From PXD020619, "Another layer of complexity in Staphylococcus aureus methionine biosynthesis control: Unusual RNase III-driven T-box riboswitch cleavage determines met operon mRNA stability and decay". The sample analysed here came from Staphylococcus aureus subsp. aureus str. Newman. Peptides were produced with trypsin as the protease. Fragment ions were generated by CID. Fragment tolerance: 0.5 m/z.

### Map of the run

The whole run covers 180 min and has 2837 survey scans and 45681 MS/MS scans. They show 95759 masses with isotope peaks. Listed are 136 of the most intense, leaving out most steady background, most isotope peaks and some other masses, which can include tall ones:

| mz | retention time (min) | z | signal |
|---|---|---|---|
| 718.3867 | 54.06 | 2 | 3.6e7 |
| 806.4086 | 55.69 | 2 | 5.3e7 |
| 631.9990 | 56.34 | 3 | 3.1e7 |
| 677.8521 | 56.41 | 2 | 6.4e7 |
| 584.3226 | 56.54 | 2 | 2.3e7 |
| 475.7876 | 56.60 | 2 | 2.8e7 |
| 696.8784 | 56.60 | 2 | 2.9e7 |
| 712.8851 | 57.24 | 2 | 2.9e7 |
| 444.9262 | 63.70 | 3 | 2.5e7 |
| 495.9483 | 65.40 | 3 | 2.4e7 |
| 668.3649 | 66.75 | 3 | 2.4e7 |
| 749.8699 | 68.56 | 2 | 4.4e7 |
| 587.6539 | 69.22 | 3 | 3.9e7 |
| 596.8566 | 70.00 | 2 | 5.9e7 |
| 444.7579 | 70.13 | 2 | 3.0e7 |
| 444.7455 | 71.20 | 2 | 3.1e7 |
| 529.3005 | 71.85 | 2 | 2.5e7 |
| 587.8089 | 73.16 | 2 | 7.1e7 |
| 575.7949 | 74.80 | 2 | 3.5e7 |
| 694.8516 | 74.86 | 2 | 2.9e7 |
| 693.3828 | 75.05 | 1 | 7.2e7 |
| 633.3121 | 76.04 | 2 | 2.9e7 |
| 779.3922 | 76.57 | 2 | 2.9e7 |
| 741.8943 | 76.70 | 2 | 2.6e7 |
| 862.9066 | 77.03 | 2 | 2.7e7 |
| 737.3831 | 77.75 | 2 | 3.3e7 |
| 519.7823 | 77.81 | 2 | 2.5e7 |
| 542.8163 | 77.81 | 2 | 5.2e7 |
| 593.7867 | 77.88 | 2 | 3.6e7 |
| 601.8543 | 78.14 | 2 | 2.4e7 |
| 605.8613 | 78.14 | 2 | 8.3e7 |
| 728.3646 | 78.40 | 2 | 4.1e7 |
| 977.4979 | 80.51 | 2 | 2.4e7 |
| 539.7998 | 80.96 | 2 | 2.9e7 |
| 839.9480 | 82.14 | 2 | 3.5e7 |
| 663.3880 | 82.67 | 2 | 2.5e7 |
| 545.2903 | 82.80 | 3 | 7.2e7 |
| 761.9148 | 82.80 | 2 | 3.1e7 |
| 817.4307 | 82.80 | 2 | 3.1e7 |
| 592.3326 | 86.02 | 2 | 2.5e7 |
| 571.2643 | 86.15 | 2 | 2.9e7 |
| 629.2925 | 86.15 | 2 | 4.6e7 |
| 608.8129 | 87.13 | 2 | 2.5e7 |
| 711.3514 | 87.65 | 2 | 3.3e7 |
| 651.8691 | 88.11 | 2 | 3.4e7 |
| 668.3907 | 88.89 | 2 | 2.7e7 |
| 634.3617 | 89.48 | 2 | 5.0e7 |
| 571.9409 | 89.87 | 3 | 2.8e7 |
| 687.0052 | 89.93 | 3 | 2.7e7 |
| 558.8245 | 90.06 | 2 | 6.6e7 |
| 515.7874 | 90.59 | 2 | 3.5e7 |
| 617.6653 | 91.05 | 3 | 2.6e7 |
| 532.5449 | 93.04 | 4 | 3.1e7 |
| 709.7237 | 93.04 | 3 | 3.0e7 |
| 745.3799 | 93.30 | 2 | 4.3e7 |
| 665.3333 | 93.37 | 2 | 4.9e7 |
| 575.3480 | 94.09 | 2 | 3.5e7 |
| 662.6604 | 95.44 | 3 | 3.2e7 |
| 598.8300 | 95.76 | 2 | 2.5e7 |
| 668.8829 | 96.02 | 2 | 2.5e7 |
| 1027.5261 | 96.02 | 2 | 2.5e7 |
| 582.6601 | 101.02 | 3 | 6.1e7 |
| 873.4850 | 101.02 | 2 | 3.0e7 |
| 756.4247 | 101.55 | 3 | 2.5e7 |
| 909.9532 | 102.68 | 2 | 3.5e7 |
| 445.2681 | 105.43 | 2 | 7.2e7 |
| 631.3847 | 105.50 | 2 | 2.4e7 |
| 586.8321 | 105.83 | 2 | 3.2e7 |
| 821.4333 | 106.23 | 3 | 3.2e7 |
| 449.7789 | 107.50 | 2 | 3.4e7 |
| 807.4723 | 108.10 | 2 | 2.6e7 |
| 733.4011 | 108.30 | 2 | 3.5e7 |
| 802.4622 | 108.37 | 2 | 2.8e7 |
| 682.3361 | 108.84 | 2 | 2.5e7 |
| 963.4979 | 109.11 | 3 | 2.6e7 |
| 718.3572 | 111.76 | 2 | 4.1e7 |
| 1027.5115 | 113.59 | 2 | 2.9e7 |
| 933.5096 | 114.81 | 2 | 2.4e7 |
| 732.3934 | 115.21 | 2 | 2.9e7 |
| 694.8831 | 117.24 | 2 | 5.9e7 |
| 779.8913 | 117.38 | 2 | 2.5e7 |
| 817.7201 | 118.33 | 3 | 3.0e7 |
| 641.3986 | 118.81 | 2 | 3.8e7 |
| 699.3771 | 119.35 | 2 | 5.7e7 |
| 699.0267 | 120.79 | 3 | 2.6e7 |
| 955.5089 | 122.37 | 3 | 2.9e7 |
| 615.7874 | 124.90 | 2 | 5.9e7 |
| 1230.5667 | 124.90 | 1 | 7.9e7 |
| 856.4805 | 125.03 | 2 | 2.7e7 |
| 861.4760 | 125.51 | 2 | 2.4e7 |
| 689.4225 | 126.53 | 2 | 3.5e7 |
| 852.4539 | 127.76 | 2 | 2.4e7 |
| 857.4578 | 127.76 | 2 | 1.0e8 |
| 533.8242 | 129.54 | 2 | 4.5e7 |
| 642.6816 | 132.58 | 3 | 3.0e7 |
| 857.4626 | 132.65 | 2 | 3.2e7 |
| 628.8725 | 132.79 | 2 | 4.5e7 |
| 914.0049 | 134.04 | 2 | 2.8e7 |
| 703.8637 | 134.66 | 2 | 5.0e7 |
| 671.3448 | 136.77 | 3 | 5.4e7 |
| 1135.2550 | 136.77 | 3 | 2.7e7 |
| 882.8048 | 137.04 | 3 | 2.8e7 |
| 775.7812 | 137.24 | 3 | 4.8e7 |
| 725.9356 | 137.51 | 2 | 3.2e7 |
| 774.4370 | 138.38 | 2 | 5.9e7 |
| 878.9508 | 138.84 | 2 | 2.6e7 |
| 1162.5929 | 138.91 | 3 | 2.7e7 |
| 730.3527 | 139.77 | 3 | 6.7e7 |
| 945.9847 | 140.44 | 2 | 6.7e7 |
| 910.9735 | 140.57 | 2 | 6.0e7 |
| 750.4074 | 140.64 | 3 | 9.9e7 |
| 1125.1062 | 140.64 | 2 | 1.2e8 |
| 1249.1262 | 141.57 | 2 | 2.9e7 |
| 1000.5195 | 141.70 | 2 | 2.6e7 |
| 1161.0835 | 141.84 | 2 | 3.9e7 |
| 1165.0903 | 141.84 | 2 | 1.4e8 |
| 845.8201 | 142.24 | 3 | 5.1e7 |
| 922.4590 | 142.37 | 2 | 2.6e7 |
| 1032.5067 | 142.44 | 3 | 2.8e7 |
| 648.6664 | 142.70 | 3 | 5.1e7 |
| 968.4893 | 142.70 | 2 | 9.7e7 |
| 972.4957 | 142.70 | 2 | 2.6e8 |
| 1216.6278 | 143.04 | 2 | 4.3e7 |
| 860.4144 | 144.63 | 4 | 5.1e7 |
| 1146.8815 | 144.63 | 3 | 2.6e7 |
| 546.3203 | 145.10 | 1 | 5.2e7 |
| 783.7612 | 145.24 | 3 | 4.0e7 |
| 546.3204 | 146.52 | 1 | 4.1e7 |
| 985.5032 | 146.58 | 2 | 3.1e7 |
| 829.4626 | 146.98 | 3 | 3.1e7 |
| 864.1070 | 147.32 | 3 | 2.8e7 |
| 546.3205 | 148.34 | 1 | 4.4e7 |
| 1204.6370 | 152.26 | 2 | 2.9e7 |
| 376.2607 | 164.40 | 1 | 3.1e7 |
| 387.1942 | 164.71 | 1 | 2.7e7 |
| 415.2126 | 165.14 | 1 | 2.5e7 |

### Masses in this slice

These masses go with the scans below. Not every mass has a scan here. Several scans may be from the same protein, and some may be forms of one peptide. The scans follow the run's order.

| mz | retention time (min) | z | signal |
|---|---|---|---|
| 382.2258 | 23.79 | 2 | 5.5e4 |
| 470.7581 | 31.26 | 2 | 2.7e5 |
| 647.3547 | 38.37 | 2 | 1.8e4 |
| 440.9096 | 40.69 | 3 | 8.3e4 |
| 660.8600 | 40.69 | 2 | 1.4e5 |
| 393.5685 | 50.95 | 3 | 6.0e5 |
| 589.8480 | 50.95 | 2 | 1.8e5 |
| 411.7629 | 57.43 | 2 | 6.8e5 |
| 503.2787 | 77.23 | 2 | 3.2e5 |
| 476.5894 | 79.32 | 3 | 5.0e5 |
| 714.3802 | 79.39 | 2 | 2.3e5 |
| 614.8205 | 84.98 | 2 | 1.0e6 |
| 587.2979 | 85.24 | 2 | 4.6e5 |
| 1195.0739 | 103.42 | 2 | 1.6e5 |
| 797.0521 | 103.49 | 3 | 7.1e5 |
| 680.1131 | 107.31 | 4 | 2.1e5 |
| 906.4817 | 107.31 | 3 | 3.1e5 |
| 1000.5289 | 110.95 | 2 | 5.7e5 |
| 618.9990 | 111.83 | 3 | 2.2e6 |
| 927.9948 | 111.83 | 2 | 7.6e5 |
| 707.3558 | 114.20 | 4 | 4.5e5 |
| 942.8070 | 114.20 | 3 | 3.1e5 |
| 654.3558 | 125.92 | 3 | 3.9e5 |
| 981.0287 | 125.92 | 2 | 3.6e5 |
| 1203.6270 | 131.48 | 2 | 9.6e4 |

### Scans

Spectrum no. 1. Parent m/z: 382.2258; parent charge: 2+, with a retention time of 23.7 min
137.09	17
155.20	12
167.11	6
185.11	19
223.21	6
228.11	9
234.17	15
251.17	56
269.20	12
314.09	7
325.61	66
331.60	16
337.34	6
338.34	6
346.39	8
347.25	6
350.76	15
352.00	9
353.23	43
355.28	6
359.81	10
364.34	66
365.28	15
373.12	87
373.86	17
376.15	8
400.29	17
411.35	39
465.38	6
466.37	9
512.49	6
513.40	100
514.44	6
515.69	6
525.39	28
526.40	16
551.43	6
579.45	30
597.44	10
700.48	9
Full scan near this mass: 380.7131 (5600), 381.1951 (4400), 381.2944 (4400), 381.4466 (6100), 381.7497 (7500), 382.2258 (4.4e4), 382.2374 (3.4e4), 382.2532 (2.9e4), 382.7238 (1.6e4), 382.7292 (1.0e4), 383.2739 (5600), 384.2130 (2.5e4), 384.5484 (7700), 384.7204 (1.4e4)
Fragment matches: 137.09 y1-H2O, 155.20 y1, 223.21 a3, 234.17 b3-NH3 or y2-H2O, 251.17 b3, 337.34 a4, 373.12 parent-H2O 2+, 512.49 b5, 513.40 y4, 514.44 y4 13C
Shortlist:
1. K[Label:13C(6)15N(2)]GGNFPK[Label:13C(6)15N(2)], 95%
From: Uncharacterized protein (G0004_11085, A0A6B5GVN6)

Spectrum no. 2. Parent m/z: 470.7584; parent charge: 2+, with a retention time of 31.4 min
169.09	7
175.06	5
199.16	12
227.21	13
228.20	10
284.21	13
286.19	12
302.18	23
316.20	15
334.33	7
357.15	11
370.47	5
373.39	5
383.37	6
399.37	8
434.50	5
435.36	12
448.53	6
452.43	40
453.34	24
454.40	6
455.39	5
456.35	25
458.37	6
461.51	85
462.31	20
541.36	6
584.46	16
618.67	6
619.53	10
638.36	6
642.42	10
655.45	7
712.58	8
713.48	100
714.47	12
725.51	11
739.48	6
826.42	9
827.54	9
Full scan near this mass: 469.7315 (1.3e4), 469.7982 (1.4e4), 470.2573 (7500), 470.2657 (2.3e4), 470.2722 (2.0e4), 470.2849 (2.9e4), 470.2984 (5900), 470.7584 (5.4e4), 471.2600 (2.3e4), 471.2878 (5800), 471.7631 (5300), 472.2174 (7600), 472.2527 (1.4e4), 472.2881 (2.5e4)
Fragment matches: 228.20 b2, 286.19 y2, 357.15 b3 or y6 2+, 399.37 y3, 456.35 y4, 461.51 parent-H2O 2+, 584.46 y5, 638.36 b6-NH3, 655.45 b6, 713.48 y6, 714.47 y6 13C, 739.48 b7-NH3, 827.54 y7
Shortlist:
1. LNEQGITR[Label:13C(6)15N(4)], 99%
From: Valine--tRNA ligase (valS, A6QHJ8)

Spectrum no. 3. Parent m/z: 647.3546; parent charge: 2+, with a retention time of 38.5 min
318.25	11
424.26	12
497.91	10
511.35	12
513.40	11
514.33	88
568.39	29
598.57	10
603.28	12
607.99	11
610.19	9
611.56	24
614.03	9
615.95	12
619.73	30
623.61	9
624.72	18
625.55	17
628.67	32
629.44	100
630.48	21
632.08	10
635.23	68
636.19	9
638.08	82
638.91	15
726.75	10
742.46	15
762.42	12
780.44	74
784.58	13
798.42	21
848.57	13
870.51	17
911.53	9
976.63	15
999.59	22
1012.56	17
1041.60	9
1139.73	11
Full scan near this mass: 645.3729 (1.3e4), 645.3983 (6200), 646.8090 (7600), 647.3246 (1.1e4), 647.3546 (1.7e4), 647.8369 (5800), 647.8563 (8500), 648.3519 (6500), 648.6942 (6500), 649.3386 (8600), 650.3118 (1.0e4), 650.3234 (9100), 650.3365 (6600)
Fragment matches: 318.25 y2, 424.26 b4, 514.33 y4, 568.39 y9 2+, 629.44 y5, 630.48 y5 13C, 638.08 parent-H2O 2+, 742.46 y6, 762.42 b7-H2O, 780.44 b7, 870.51 y7, 976.63 b9, 999.59 y8, 1139.73 b10
Shortlist:
1. ASK[Label:13C(6)15N(2)]EQLDPVYK[Label:13C(6)15N(2)], 99%
From: DNA-binding protein (ylxR, W8TU12)

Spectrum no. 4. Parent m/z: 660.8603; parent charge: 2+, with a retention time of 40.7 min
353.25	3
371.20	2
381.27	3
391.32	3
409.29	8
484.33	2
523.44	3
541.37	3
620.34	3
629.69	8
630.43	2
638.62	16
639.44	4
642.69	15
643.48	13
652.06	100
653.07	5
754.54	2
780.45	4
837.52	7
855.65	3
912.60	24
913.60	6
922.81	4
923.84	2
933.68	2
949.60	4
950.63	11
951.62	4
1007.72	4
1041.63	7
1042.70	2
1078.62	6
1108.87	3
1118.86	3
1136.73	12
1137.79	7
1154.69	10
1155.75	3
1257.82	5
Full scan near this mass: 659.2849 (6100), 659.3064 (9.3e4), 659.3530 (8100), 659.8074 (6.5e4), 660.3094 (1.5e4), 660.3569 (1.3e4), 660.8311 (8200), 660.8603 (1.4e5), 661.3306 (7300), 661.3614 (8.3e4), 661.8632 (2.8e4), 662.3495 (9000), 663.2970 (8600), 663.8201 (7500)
Fragment matches: 353.25 y3-H2O, 371.20 y3, 381.27 a3, 391.32 b3-H2O, 409.29 b3, 484.33 y4, 523.44 y5-H2O, 541.37 y5, 652.06 parent-H2O 2+, 754.54 y7, 780.45 b7, 855.65 y8, 912.60 y9, 913.60 y9 13C, 933.68 b9-NH3, 950.63 b9, 951.62 b9 13C, 1007.72 b10, 1041.63 y10, 1042.70 y10 13C, 1136.73 b11, 1137.79 b11 13C, 1154.69 y11, 1155.75 y11 13C
Shortlist:
1. R[Label:13C(6)15N(4)]IEGTVNGIGER[Label:13C(6)15N(4)], 99%
From: 2-isopropylmalate synthase (leuA, A6QIQ3)

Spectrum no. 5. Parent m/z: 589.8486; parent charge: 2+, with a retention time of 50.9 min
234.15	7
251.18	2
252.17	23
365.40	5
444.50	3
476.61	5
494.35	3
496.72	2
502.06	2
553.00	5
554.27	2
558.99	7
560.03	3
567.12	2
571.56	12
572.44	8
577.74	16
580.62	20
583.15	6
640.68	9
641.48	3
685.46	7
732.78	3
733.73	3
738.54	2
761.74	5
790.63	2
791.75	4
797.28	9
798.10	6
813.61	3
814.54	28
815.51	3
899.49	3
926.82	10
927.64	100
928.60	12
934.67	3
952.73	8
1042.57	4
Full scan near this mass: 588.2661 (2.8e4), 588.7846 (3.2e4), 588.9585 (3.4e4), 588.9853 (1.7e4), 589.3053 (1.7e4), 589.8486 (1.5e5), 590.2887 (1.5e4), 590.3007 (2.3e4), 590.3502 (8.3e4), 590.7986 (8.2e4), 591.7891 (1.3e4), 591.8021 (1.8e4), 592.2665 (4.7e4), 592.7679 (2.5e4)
Fragment matches: 252.17 y2, 365.40 y3, 494.35 y4, 685.46 b5, 814.54 b6, 815.51 b6 13C, 927.64 b7, 928.60 b7 13C, 934.67 y7-H2O, 952.73 y7
Shortlist:
1. LIYR[Label:13C(6)15N(4)]EEIPK[Label:13C(6)15N(2)], 98%
From: DNA-binding protein (ylxR, W8TU12)

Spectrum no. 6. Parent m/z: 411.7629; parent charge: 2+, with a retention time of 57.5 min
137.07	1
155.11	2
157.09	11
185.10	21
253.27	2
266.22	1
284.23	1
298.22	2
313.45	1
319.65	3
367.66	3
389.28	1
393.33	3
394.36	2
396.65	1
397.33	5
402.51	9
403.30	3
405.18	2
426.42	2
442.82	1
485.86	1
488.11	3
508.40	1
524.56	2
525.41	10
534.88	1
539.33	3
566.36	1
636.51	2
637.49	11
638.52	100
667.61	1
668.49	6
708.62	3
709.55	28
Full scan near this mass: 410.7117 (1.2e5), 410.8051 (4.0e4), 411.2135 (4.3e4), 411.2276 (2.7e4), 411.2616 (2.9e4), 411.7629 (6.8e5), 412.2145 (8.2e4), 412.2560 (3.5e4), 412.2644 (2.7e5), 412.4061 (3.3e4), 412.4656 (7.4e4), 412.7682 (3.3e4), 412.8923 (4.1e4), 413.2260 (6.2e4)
Fragment matches: 157.09 a2, 185.10 b2, 298.22 b3, 319.65 y5 2+, 397.33 y3, 402.51 parent-H2O 2+, 525.41 y4, 539.33 b5, 638.52 y5, 668.49 b6, 709.55 y6
Shortlist:
1. IALQLEK[Label:13C(6)15N(2)], 99%
From: 2-isopropylmalate synthase (leuA, A6QIQ3)

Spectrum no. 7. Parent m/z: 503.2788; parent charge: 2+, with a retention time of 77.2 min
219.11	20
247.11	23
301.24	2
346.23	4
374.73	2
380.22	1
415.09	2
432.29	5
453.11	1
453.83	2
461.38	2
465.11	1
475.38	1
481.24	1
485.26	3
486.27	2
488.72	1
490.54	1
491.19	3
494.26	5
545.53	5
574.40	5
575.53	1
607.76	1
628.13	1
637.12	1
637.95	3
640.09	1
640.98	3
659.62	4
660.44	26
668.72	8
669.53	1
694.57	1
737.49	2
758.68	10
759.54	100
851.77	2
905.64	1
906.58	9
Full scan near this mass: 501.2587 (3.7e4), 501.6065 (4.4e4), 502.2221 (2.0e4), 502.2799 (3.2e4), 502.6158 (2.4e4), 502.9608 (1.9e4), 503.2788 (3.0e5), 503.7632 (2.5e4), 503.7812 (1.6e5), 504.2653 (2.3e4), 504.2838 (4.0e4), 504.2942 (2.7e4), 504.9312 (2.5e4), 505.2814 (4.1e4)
Fragment matches: 219.11 a2, 247.11 b2, 346.23 b3, 432.29 y3, 461.38 b4, 545.53 y4, 574.40 b5, 575.53 b5 13C, 660.44 y5, 737.49 b6, 759.54 y6, 906.58 y7
Shortlist:
1. VFVDLYNK[Label:13C(6)15N(2)], 99%
From: Valine--tRNA ligase (valS, A6QHJ8)

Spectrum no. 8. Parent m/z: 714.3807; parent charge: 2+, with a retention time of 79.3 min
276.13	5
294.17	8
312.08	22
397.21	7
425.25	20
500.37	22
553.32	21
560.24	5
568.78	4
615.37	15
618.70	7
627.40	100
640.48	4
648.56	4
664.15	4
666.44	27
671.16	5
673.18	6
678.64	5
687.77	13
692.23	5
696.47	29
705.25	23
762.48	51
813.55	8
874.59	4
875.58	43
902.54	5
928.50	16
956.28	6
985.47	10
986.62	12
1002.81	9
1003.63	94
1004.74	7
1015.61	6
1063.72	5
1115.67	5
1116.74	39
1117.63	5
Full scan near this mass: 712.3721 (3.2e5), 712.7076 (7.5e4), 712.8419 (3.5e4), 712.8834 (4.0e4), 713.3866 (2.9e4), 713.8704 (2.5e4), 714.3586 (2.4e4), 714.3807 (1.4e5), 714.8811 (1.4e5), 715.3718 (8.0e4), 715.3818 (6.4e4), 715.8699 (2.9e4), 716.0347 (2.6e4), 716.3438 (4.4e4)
Fragment matches: 294.17 b3-H2O, 312.08 b3, 397.21 a4, 425.25 b4, 500.37 y4, 553.32 b5, 615.37 y5, 627.40 y10 2+, 648.56 b6-H2O, 666.44 b6, 671.16 y11 2+, 705.25 parent-H2O 2+, 762.48 y6, 813.55 b7, 875.58 y7, 928.50 b8, 986.62 y8-NH3, 1003.63 y8, 1004.74 y8 13C, 1116.74 y9, 1117.63 y9 13C
Shortlist:
1. SSHIQIFDTTLR[Label:13C(6)15N(4)], 99%
From: 2-isopropylmalate synthase (leuA, A6QIQ3)

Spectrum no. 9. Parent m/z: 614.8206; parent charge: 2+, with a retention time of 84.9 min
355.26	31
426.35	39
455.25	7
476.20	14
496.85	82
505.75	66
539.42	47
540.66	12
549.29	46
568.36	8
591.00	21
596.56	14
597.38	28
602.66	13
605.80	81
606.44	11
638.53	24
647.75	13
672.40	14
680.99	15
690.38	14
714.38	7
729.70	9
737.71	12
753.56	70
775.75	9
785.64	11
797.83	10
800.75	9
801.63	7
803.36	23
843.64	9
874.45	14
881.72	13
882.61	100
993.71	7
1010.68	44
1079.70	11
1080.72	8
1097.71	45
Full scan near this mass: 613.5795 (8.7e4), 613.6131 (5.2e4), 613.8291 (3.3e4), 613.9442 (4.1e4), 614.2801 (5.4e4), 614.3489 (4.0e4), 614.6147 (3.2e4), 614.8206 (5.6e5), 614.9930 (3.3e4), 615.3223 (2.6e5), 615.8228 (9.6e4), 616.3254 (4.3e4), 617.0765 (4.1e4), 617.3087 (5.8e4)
Fragment matches: 355.26 y3, 426.35 y4, 476.20 b4, 505.75 y9 2+, 539.42 y5, 549.29 y10 2+, 605.80 parent-H2O 2+, 638.53 y6, 672.40 b6-H2O, 690.38 b6, 753.56 y7, 803.36 b7, 874.45 b8, 882.61 y8, 993.71 y9-NH3, 1010.68 y9, 1079.70 y10-H2O, 1097.71 y10
Shortlist:
1. MSQEDVLASIK[Label:13C(6)15N(2)], 99%
From: 2-isopropylmalate synthase (leuA, A6QIQ3)

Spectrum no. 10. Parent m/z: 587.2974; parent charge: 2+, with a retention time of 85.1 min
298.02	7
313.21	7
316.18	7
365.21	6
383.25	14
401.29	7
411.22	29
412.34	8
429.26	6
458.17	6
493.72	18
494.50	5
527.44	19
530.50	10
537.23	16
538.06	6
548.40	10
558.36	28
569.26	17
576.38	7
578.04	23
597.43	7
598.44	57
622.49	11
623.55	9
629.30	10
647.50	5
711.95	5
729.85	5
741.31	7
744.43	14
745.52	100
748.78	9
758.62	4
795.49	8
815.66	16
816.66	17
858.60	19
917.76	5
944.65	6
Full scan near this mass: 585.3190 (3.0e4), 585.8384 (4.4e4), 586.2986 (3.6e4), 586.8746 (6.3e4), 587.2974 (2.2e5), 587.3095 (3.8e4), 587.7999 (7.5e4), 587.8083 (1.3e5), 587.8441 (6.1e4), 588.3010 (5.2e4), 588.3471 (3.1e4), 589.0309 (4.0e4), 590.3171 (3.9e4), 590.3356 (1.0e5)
Fragment matches: 313.21 y3, 316.18 b3, 401.29 a4, 411.22 b4-H2O, 429.26 b4, 527.44 y5, 548.40 a5, 558.36 b5-H2O, 576.38 b5, 598.44 y6, 629.30 b6-H2O, 647.50 b6, 744.43 b7-H2O, 745.52 y7, 858.60 y8, 944.65 b9-H2O
Shortlist:
1. EGEIFADVTGK[Label:13C(6)15N(2)], 99%
From: DNA-binding protein (ylxR, W8TU12)

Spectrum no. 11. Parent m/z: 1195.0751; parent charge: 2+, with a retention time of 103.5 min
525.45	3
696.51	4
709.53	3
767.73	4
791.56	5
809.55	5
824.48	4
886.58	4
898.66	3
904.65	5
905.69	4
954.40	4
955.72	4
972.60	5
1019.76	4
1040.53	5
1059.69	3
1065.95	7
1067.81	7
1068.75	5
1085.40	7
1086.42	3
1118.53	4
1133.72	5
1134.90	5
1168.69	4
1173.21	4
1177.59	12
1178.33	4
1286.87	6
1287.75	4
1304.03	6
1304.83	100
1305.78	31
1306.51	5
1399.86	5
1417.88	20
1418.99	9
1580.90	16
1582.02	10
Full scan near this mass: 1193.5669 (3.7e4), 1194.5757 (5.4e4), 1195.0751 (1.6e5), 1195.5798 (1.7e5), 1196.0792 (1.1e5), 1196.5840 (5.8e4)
Fragment matches: 709.53 y14 2+, 767.73 y8, 791.56 b7-H2O, 809.55 b7, 886.58 y9-H2O, 904.65 y9, 954.40 b8-H2O, 972.60 b8, 1019.76 y10, 1133.72 y11-NH3, 1134.90 y11-NH3 13C, 1286.87 y13-H2O, 1304.83 y13, 1305.78 y13 13C, 1399.86 y14-H2O, 1417.88 y14, 1418.99 y14 13C, 1580.90 y15, 1582.02 y15 13C
Shortlist:
1. MQGYDTLYLPGMDHAGIATQAK[Label:13C(6)15N(2)], 90%
From: Valine--tRNA ligase (valS, A6QHJ8)

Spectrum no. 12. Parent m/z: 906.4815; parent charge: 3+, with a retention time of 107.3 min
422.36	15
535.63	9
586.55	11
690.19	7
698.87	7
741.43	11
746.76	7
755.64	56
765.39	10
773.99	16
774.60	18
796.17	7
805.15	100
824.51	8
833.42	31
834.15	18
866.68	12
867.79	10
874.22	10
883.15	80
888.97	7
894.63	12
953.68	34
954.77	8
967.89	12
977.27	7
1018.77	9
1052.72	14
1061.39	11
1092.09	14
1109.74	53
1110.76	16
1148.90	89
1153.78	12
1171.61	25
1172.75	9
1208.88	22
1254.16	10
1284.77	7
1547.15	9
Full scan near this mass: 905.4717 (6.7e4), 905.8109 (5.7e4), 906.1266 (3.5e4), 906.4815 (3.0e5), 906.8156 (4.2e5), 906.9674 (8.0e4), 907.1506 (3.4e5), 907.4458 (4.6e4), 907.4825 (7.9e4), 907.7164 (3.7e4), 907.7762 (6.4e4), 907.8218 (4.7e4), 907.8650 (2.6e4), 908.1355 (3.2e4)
Fragment matches: 422.36 y4, 535.63 y5 or b8 2+, 586.55 b9 2+, 698.87 b11 2+, 755.64 b12 2+, 773.99 y15 2+, 796.17 b13-H2O 2+, 805.15 b13 2+, 833.42 b14 2+, 866.68 y8, 874.22 b15-H2O 2+, 883.15 b15 2+, 953.68 y9, 954.77 y9 13C, 977.27 b17 2+, 1018.77 b18-H2O 2+, 1052.72 y10, 1092.09 b19 2+, 1109.74 y11, 1110.76 y11 13C, 1148.90 b20 2+, 1171.61 b9, 1172.75 b9 13C, 1208.88 y12
Shortlist:
1. HR[Label:13C(6)15N(4)]ETYEIMTPQLVGVSTTELPLGK[Label:13C(6)15N(2)], 90%
From: 2-isopropylmalate synthase (leuA, A6QIQ3)

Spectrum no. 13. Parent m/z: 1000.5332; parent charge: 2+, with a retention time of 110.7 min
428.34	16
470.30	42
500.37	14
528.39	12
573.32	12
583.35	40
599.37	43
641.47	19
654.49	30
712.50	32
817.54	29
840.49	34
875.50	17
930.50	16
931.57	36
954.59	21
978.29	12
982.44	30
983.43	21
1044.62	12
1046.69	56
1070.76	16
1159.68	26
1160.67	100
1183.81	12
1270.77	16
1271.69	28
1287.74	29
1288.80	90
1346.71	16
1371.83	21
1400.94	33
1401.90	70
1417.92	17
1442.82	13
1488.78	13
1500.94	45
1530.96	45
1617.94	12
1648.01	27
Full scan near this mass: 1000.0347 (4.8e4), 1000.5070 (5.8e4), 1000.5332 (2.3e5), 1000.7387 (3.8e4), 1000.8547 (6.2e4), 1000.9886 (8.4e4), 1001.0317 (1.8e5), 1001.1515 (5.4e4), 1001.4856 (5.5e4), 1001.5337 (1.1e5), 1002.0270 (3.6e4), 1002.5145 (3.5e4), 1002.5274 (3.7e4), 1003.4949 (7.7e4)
Fragment matches: 875.50 y15 2+, 930.50 b8, 1070.76 y9, 1371.83 y11, 1442.82 y12, 1488.78 b13
Shortlist:
1. LHLGHAWDTTLQDIITR[Label:13C(6)15N(4)], 65%
2. HLNM[Oxidation]ATESGISLRINVTK, 20%
The evidence is split between these peptides.
From: Valine--tRNA ligase (valS, A6QHJ8), if the peptide is right

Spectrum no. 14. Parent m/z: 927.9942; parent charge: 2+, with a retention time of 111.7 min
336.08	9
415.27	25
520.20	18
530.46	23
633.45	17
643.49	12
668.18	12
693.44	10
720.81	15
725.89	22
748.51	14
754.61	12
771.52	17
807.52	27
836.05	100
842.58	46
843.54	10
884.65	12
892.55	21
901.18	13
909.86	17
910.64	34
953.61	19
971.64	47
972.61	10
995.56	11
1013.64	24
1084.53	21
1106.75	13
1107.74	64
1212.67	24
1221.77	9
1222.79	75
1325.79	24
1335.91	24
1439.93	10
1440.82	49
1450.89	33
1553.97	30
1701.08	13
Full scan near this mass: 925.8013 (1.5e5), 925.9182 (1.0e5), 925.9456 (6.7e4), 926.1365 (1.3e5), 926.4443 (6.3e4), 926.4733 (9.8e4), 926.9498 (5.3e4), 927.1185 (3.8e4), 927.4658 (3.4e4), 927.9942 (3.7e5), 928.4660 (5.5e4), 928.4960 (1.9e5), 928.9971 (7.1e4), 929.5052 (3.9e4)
Fragment matches: 415.27 y3, 520.20 b5, 530.46 y4, 633.45 b6, 643.49 y5, 725.89 y12 2+, 748.51 b7, 754.61 y6-NH3, 771.52 y6, 807.52 y13 2+, 836.05 y14 2+, 842.58 y7, 843.54 y7 13C, 884.65 b8, 892.55 y15 2+, 953.61 y8-H2O, 971.64 y8, 972.61 y8 13C, 995.56 b9-H2O, 1013.64 b9, 1084.53 b10, 1107.74 y9, 1212.67 b11, 1222.79 y10, 1325.79 b12, 1335.91 y11, 1440.82 b13, 1450.89 y12, 1553.97 b14, 1701.08 b15
Shortlist:
1. ALGYDIDK[Label:13C(6)15N(2)]EAQIDLFK[Label:13C(6)15N(2)], 99%
From: 2-isopropylmalate synthase (leuA, A6QIQ3)

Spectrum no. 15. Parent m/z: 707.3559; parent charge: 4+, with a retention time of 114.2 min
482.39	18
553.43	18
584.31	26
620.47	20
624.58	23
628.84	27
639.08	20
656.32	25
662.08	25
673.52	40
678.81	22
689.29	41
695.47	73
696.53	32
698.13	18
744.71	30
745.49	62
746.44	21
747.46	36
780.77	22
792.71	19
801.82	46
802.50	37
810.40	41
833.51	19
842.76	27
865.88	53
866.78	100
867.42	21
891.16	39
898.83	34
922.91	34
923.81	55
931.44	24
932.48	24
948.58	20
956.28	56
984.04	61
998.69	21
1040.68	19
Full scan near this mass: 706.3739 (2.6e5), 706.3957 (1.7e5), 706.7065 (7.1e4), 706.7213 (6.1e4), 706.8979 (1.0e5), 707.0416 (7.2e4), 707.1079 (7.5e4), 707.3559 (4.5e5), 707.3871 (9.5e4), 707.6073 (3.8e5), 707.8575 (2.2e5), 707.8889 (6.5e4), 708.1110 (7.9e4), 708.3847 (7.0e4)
Fragment matches: 584.31 y5, 747.46 y6, 833.51 b16-H2O 2+ or b7-H2O, 842.76 b16 2+, 866.78 y17 2+, 898.83 b17 2+, 931.44 y8, 948.58 b18 2+, 984.04 b19 2+, 1040.68 b20 2+
Shortlist:
1. DK[Label:13C(6)15N(2)]EGHIYQDSSIGTGSIVAIYNAVDR[Label:13C(6)15N(4)], 90%
From: 2-isopropylmalate synthase (leuA, A6QIQ3)

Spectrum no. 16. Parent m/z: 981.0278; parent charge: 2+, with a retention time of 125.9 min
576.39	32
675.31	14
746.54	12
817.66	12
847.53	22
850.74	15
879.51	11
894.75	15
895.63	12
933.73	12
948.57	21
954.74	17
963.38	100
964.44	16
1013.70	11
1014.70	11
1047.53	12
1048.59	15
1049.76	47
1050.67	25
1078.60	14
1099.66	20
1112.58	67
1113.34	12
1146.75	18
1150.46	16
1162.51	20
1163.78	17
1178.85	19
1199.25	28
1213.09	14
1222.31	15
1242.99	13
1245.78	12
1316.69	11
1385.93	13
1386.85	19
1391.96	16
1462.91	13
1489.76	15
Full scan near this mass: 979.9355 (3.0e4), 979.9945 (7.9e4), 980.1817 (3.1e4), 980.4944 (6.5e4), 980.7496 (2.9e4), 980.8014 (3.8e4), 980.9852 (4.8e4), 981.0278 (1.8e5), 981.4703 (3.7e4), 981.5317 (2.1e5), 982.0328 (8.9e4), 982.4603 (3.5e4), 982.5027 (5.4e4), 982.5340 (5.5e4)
Fragment matches: 576.39 y5, 675.31 y6, 746.54 y7, 847.53 y8, 948.57 y9, 1013.70 b10, 1049.76 y10, 1050.67 y10 13C, 1162.51 y11, 1245.78 y12-H2O, 1385.93 b14, 1391.96 y13, 1462.91 y14
Shortlist:
1. SVQAIAQTLTTTAVC[Carbamidomethyl]GLAR, 99%
From: 2-isopropylmalate synthase (leuA, A6QIQ3)

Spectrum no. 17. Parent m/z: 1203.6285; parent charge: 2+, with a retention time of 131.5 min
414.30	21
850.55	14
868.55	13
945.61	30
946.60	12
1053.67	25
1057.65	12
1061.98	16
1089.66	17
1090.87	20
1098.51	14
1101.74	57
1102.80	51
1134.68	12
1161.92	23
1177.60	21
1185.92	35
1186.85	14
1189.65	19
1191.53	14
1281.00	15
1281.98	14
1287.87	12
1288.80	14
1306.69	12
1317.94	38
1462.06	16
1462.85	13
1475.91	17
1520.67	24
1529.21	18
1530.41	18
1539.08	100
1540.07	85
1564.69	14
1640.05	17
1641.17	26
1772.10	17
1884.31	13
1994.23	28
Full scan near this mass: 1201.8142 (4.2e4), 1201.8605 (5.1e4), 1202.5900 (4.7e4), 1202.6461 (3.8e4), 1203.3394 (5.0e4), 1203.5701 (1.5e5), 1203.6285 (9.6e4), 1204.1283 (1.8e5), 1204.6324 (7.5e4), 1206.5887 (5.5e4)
Fragment matches: 414.30 y4, 850.55 b7-H2O, 868.55 b7, 945.61 y9, 946.60 y9 13C, 1101.74 y11, 1102.80 y11 13C, 1189.65 b10-NH3, 1287.87 b11-H2O, 1288.80 b11-NH3, 1462.06 b13, 1539.08 y15, 1540.07 y15 13C, 1640.05 y16, 1884.31 y18
Shortlist:
1. ETYEIMTPQLVGVSTTELPLGK, 90%
From: 2-isopropylmalate synthase (leuA, A6QIQ3)

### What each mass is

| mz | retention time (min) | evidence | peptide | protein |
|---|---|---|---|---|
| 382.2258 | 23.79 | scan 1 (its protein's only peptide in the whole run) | K[Label:13C(6)15N(2)]GGNFPK[Label:13C(6)15N(2)] | Uncharacterized protein (A0A6B5GVN6) (rests on one peptide) |
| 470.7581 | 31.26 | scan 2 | LNEQGITR[Label:13C(6)15N(4)] | valS |
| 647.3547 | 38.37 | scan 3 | ASK[Label:13C(6)15N(2)]EQLDPVYK[Label:13C(6)15N(2)] | ylxR |
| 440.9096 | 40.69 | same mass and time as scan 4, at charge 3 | R[Label:13C(6)15N(4)]IEGTVNGIGER[Label:13C(6)15N(4)] | leuA |
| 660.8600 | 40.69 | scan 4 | R[Label:13C(6)15N(4)]IEGTVNGIGER[Label:13C(6)15N(4)] | leuA |
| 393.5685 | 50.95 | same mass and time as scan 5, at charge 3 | LIYR[Label:13C(6)15N(4)]EEIPK[Label:13C(6)15N(2)] | ylxR |
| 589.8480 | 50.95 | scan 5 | LIYR[Label:13C(6)15N(4)]EEIPK[Label:13C(6)15N(2)] | ylxR |
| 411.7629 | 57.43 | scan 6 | IALQLEK[Label:13C(6)15N(2)] | leuA |
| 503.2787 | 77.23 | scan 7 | VFVDLYNK[Label:13C(6)15N(2)] | valS |
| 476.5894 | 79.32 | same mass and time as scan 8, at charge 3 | SSHIQIFDTTLR[Label:13C(6)15N(4)] | leuA |
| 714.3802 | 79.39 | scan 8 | SSHIQIFDTTLR[Label:13C(6)15N(4)] | leuA |
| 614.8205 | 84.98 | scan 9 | MSQEDVLASIK[Label:13C(6)15N(2)] | leuA |
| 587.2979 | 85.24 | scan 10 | EGEIFADVTGK[Label:13C(6)15N(2)] | ylxR |
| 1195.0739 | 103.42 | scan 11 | MQGYDTLYLPGMDHAGIATQAK[Label:13C(6)15N(2)] | valS |
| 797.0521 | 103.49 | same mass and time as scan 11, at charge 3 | MQGYDTLYLPGMDHAGIATQAK[Label:13C(6)15N(2)] | valS |
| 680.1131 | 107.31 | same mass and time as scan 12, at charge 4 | HR[Label:13C(6)15N(4)]ETYEIMTPQLVGVSTTELPLGK[Label:13C(6)15N(2)] | leuA |
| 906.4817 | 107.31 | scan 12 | HR[Label:13C(6)15N(4)]ETYEIMTPQLVGVSTTELPLGK[Label:13C(6)15N(2)] | leuA |
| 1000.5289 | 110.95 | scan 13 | LHLGHAWDTTLQDIITR[Label:13C(6)15N(4)] (uncertain) | valS, if the peptide is right |
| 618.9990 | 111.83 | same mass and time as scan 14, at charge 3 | ALGYDIDK[Label:13C(6)15N(2)]EAQIDLFK[Label:13C(6)15N(2)] | leuA |
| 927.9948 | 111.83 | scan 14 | ALGYDIDK[Label:13C(6)15N(2)]EAQIDLFK[Label:13C(6)15N(2)] | leuA |
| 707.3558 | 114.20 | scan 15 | DK[Label:13C(6)15N(2)]EGHIYQDSSIGTGSIVAIYNAVDR[Label:13C(6)15N(4)] | leuA |
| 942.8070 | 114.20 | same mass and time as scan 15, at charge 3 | DK[Label:13C(6)15N(2)]EGHIYQDSSIGTGSIVAIYNAVDR[Label:13C(6)15N(4)] | leuA |
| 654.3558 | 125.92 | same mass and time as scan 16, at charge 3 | SVQAIAQTLTTTAVC[Carbamidomethyl]GLAR | leuA |
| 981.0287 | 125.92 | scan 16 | SVQAIAQTLTTTAVC[Carbamidomethyl]GLAR | leuA |
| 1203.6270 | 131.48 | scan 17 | ETYEIMTPQLVGVSTTELPLGK | leuA |

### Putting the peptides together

- Scans 2, 7 and 11: 3 peptides of Valine--tRNA ligase (valS, A6QHJ8). These scans cover residues 70-91, 96-103 and 157-164 of its 876 residues. Scan 13 may belong here too.
- Scans 3, 5 and 10: 3 peptides of DNA-binding protein (ylxR, W8TU12). These scans cover residues 31-41, 71-81 and 86-94 of its 94 residues.
- Scans 4, 6, 8, 9, 12, 14, 15, 16 and 17: 9 peptides of 2-isopropylmalate synthase (leuA, A6QIQ3). These scans cover residues 2-13, 31-37, 57-75, 113-123, 224-235, 307-330, 343-358 and 413-438 of its 509 residues.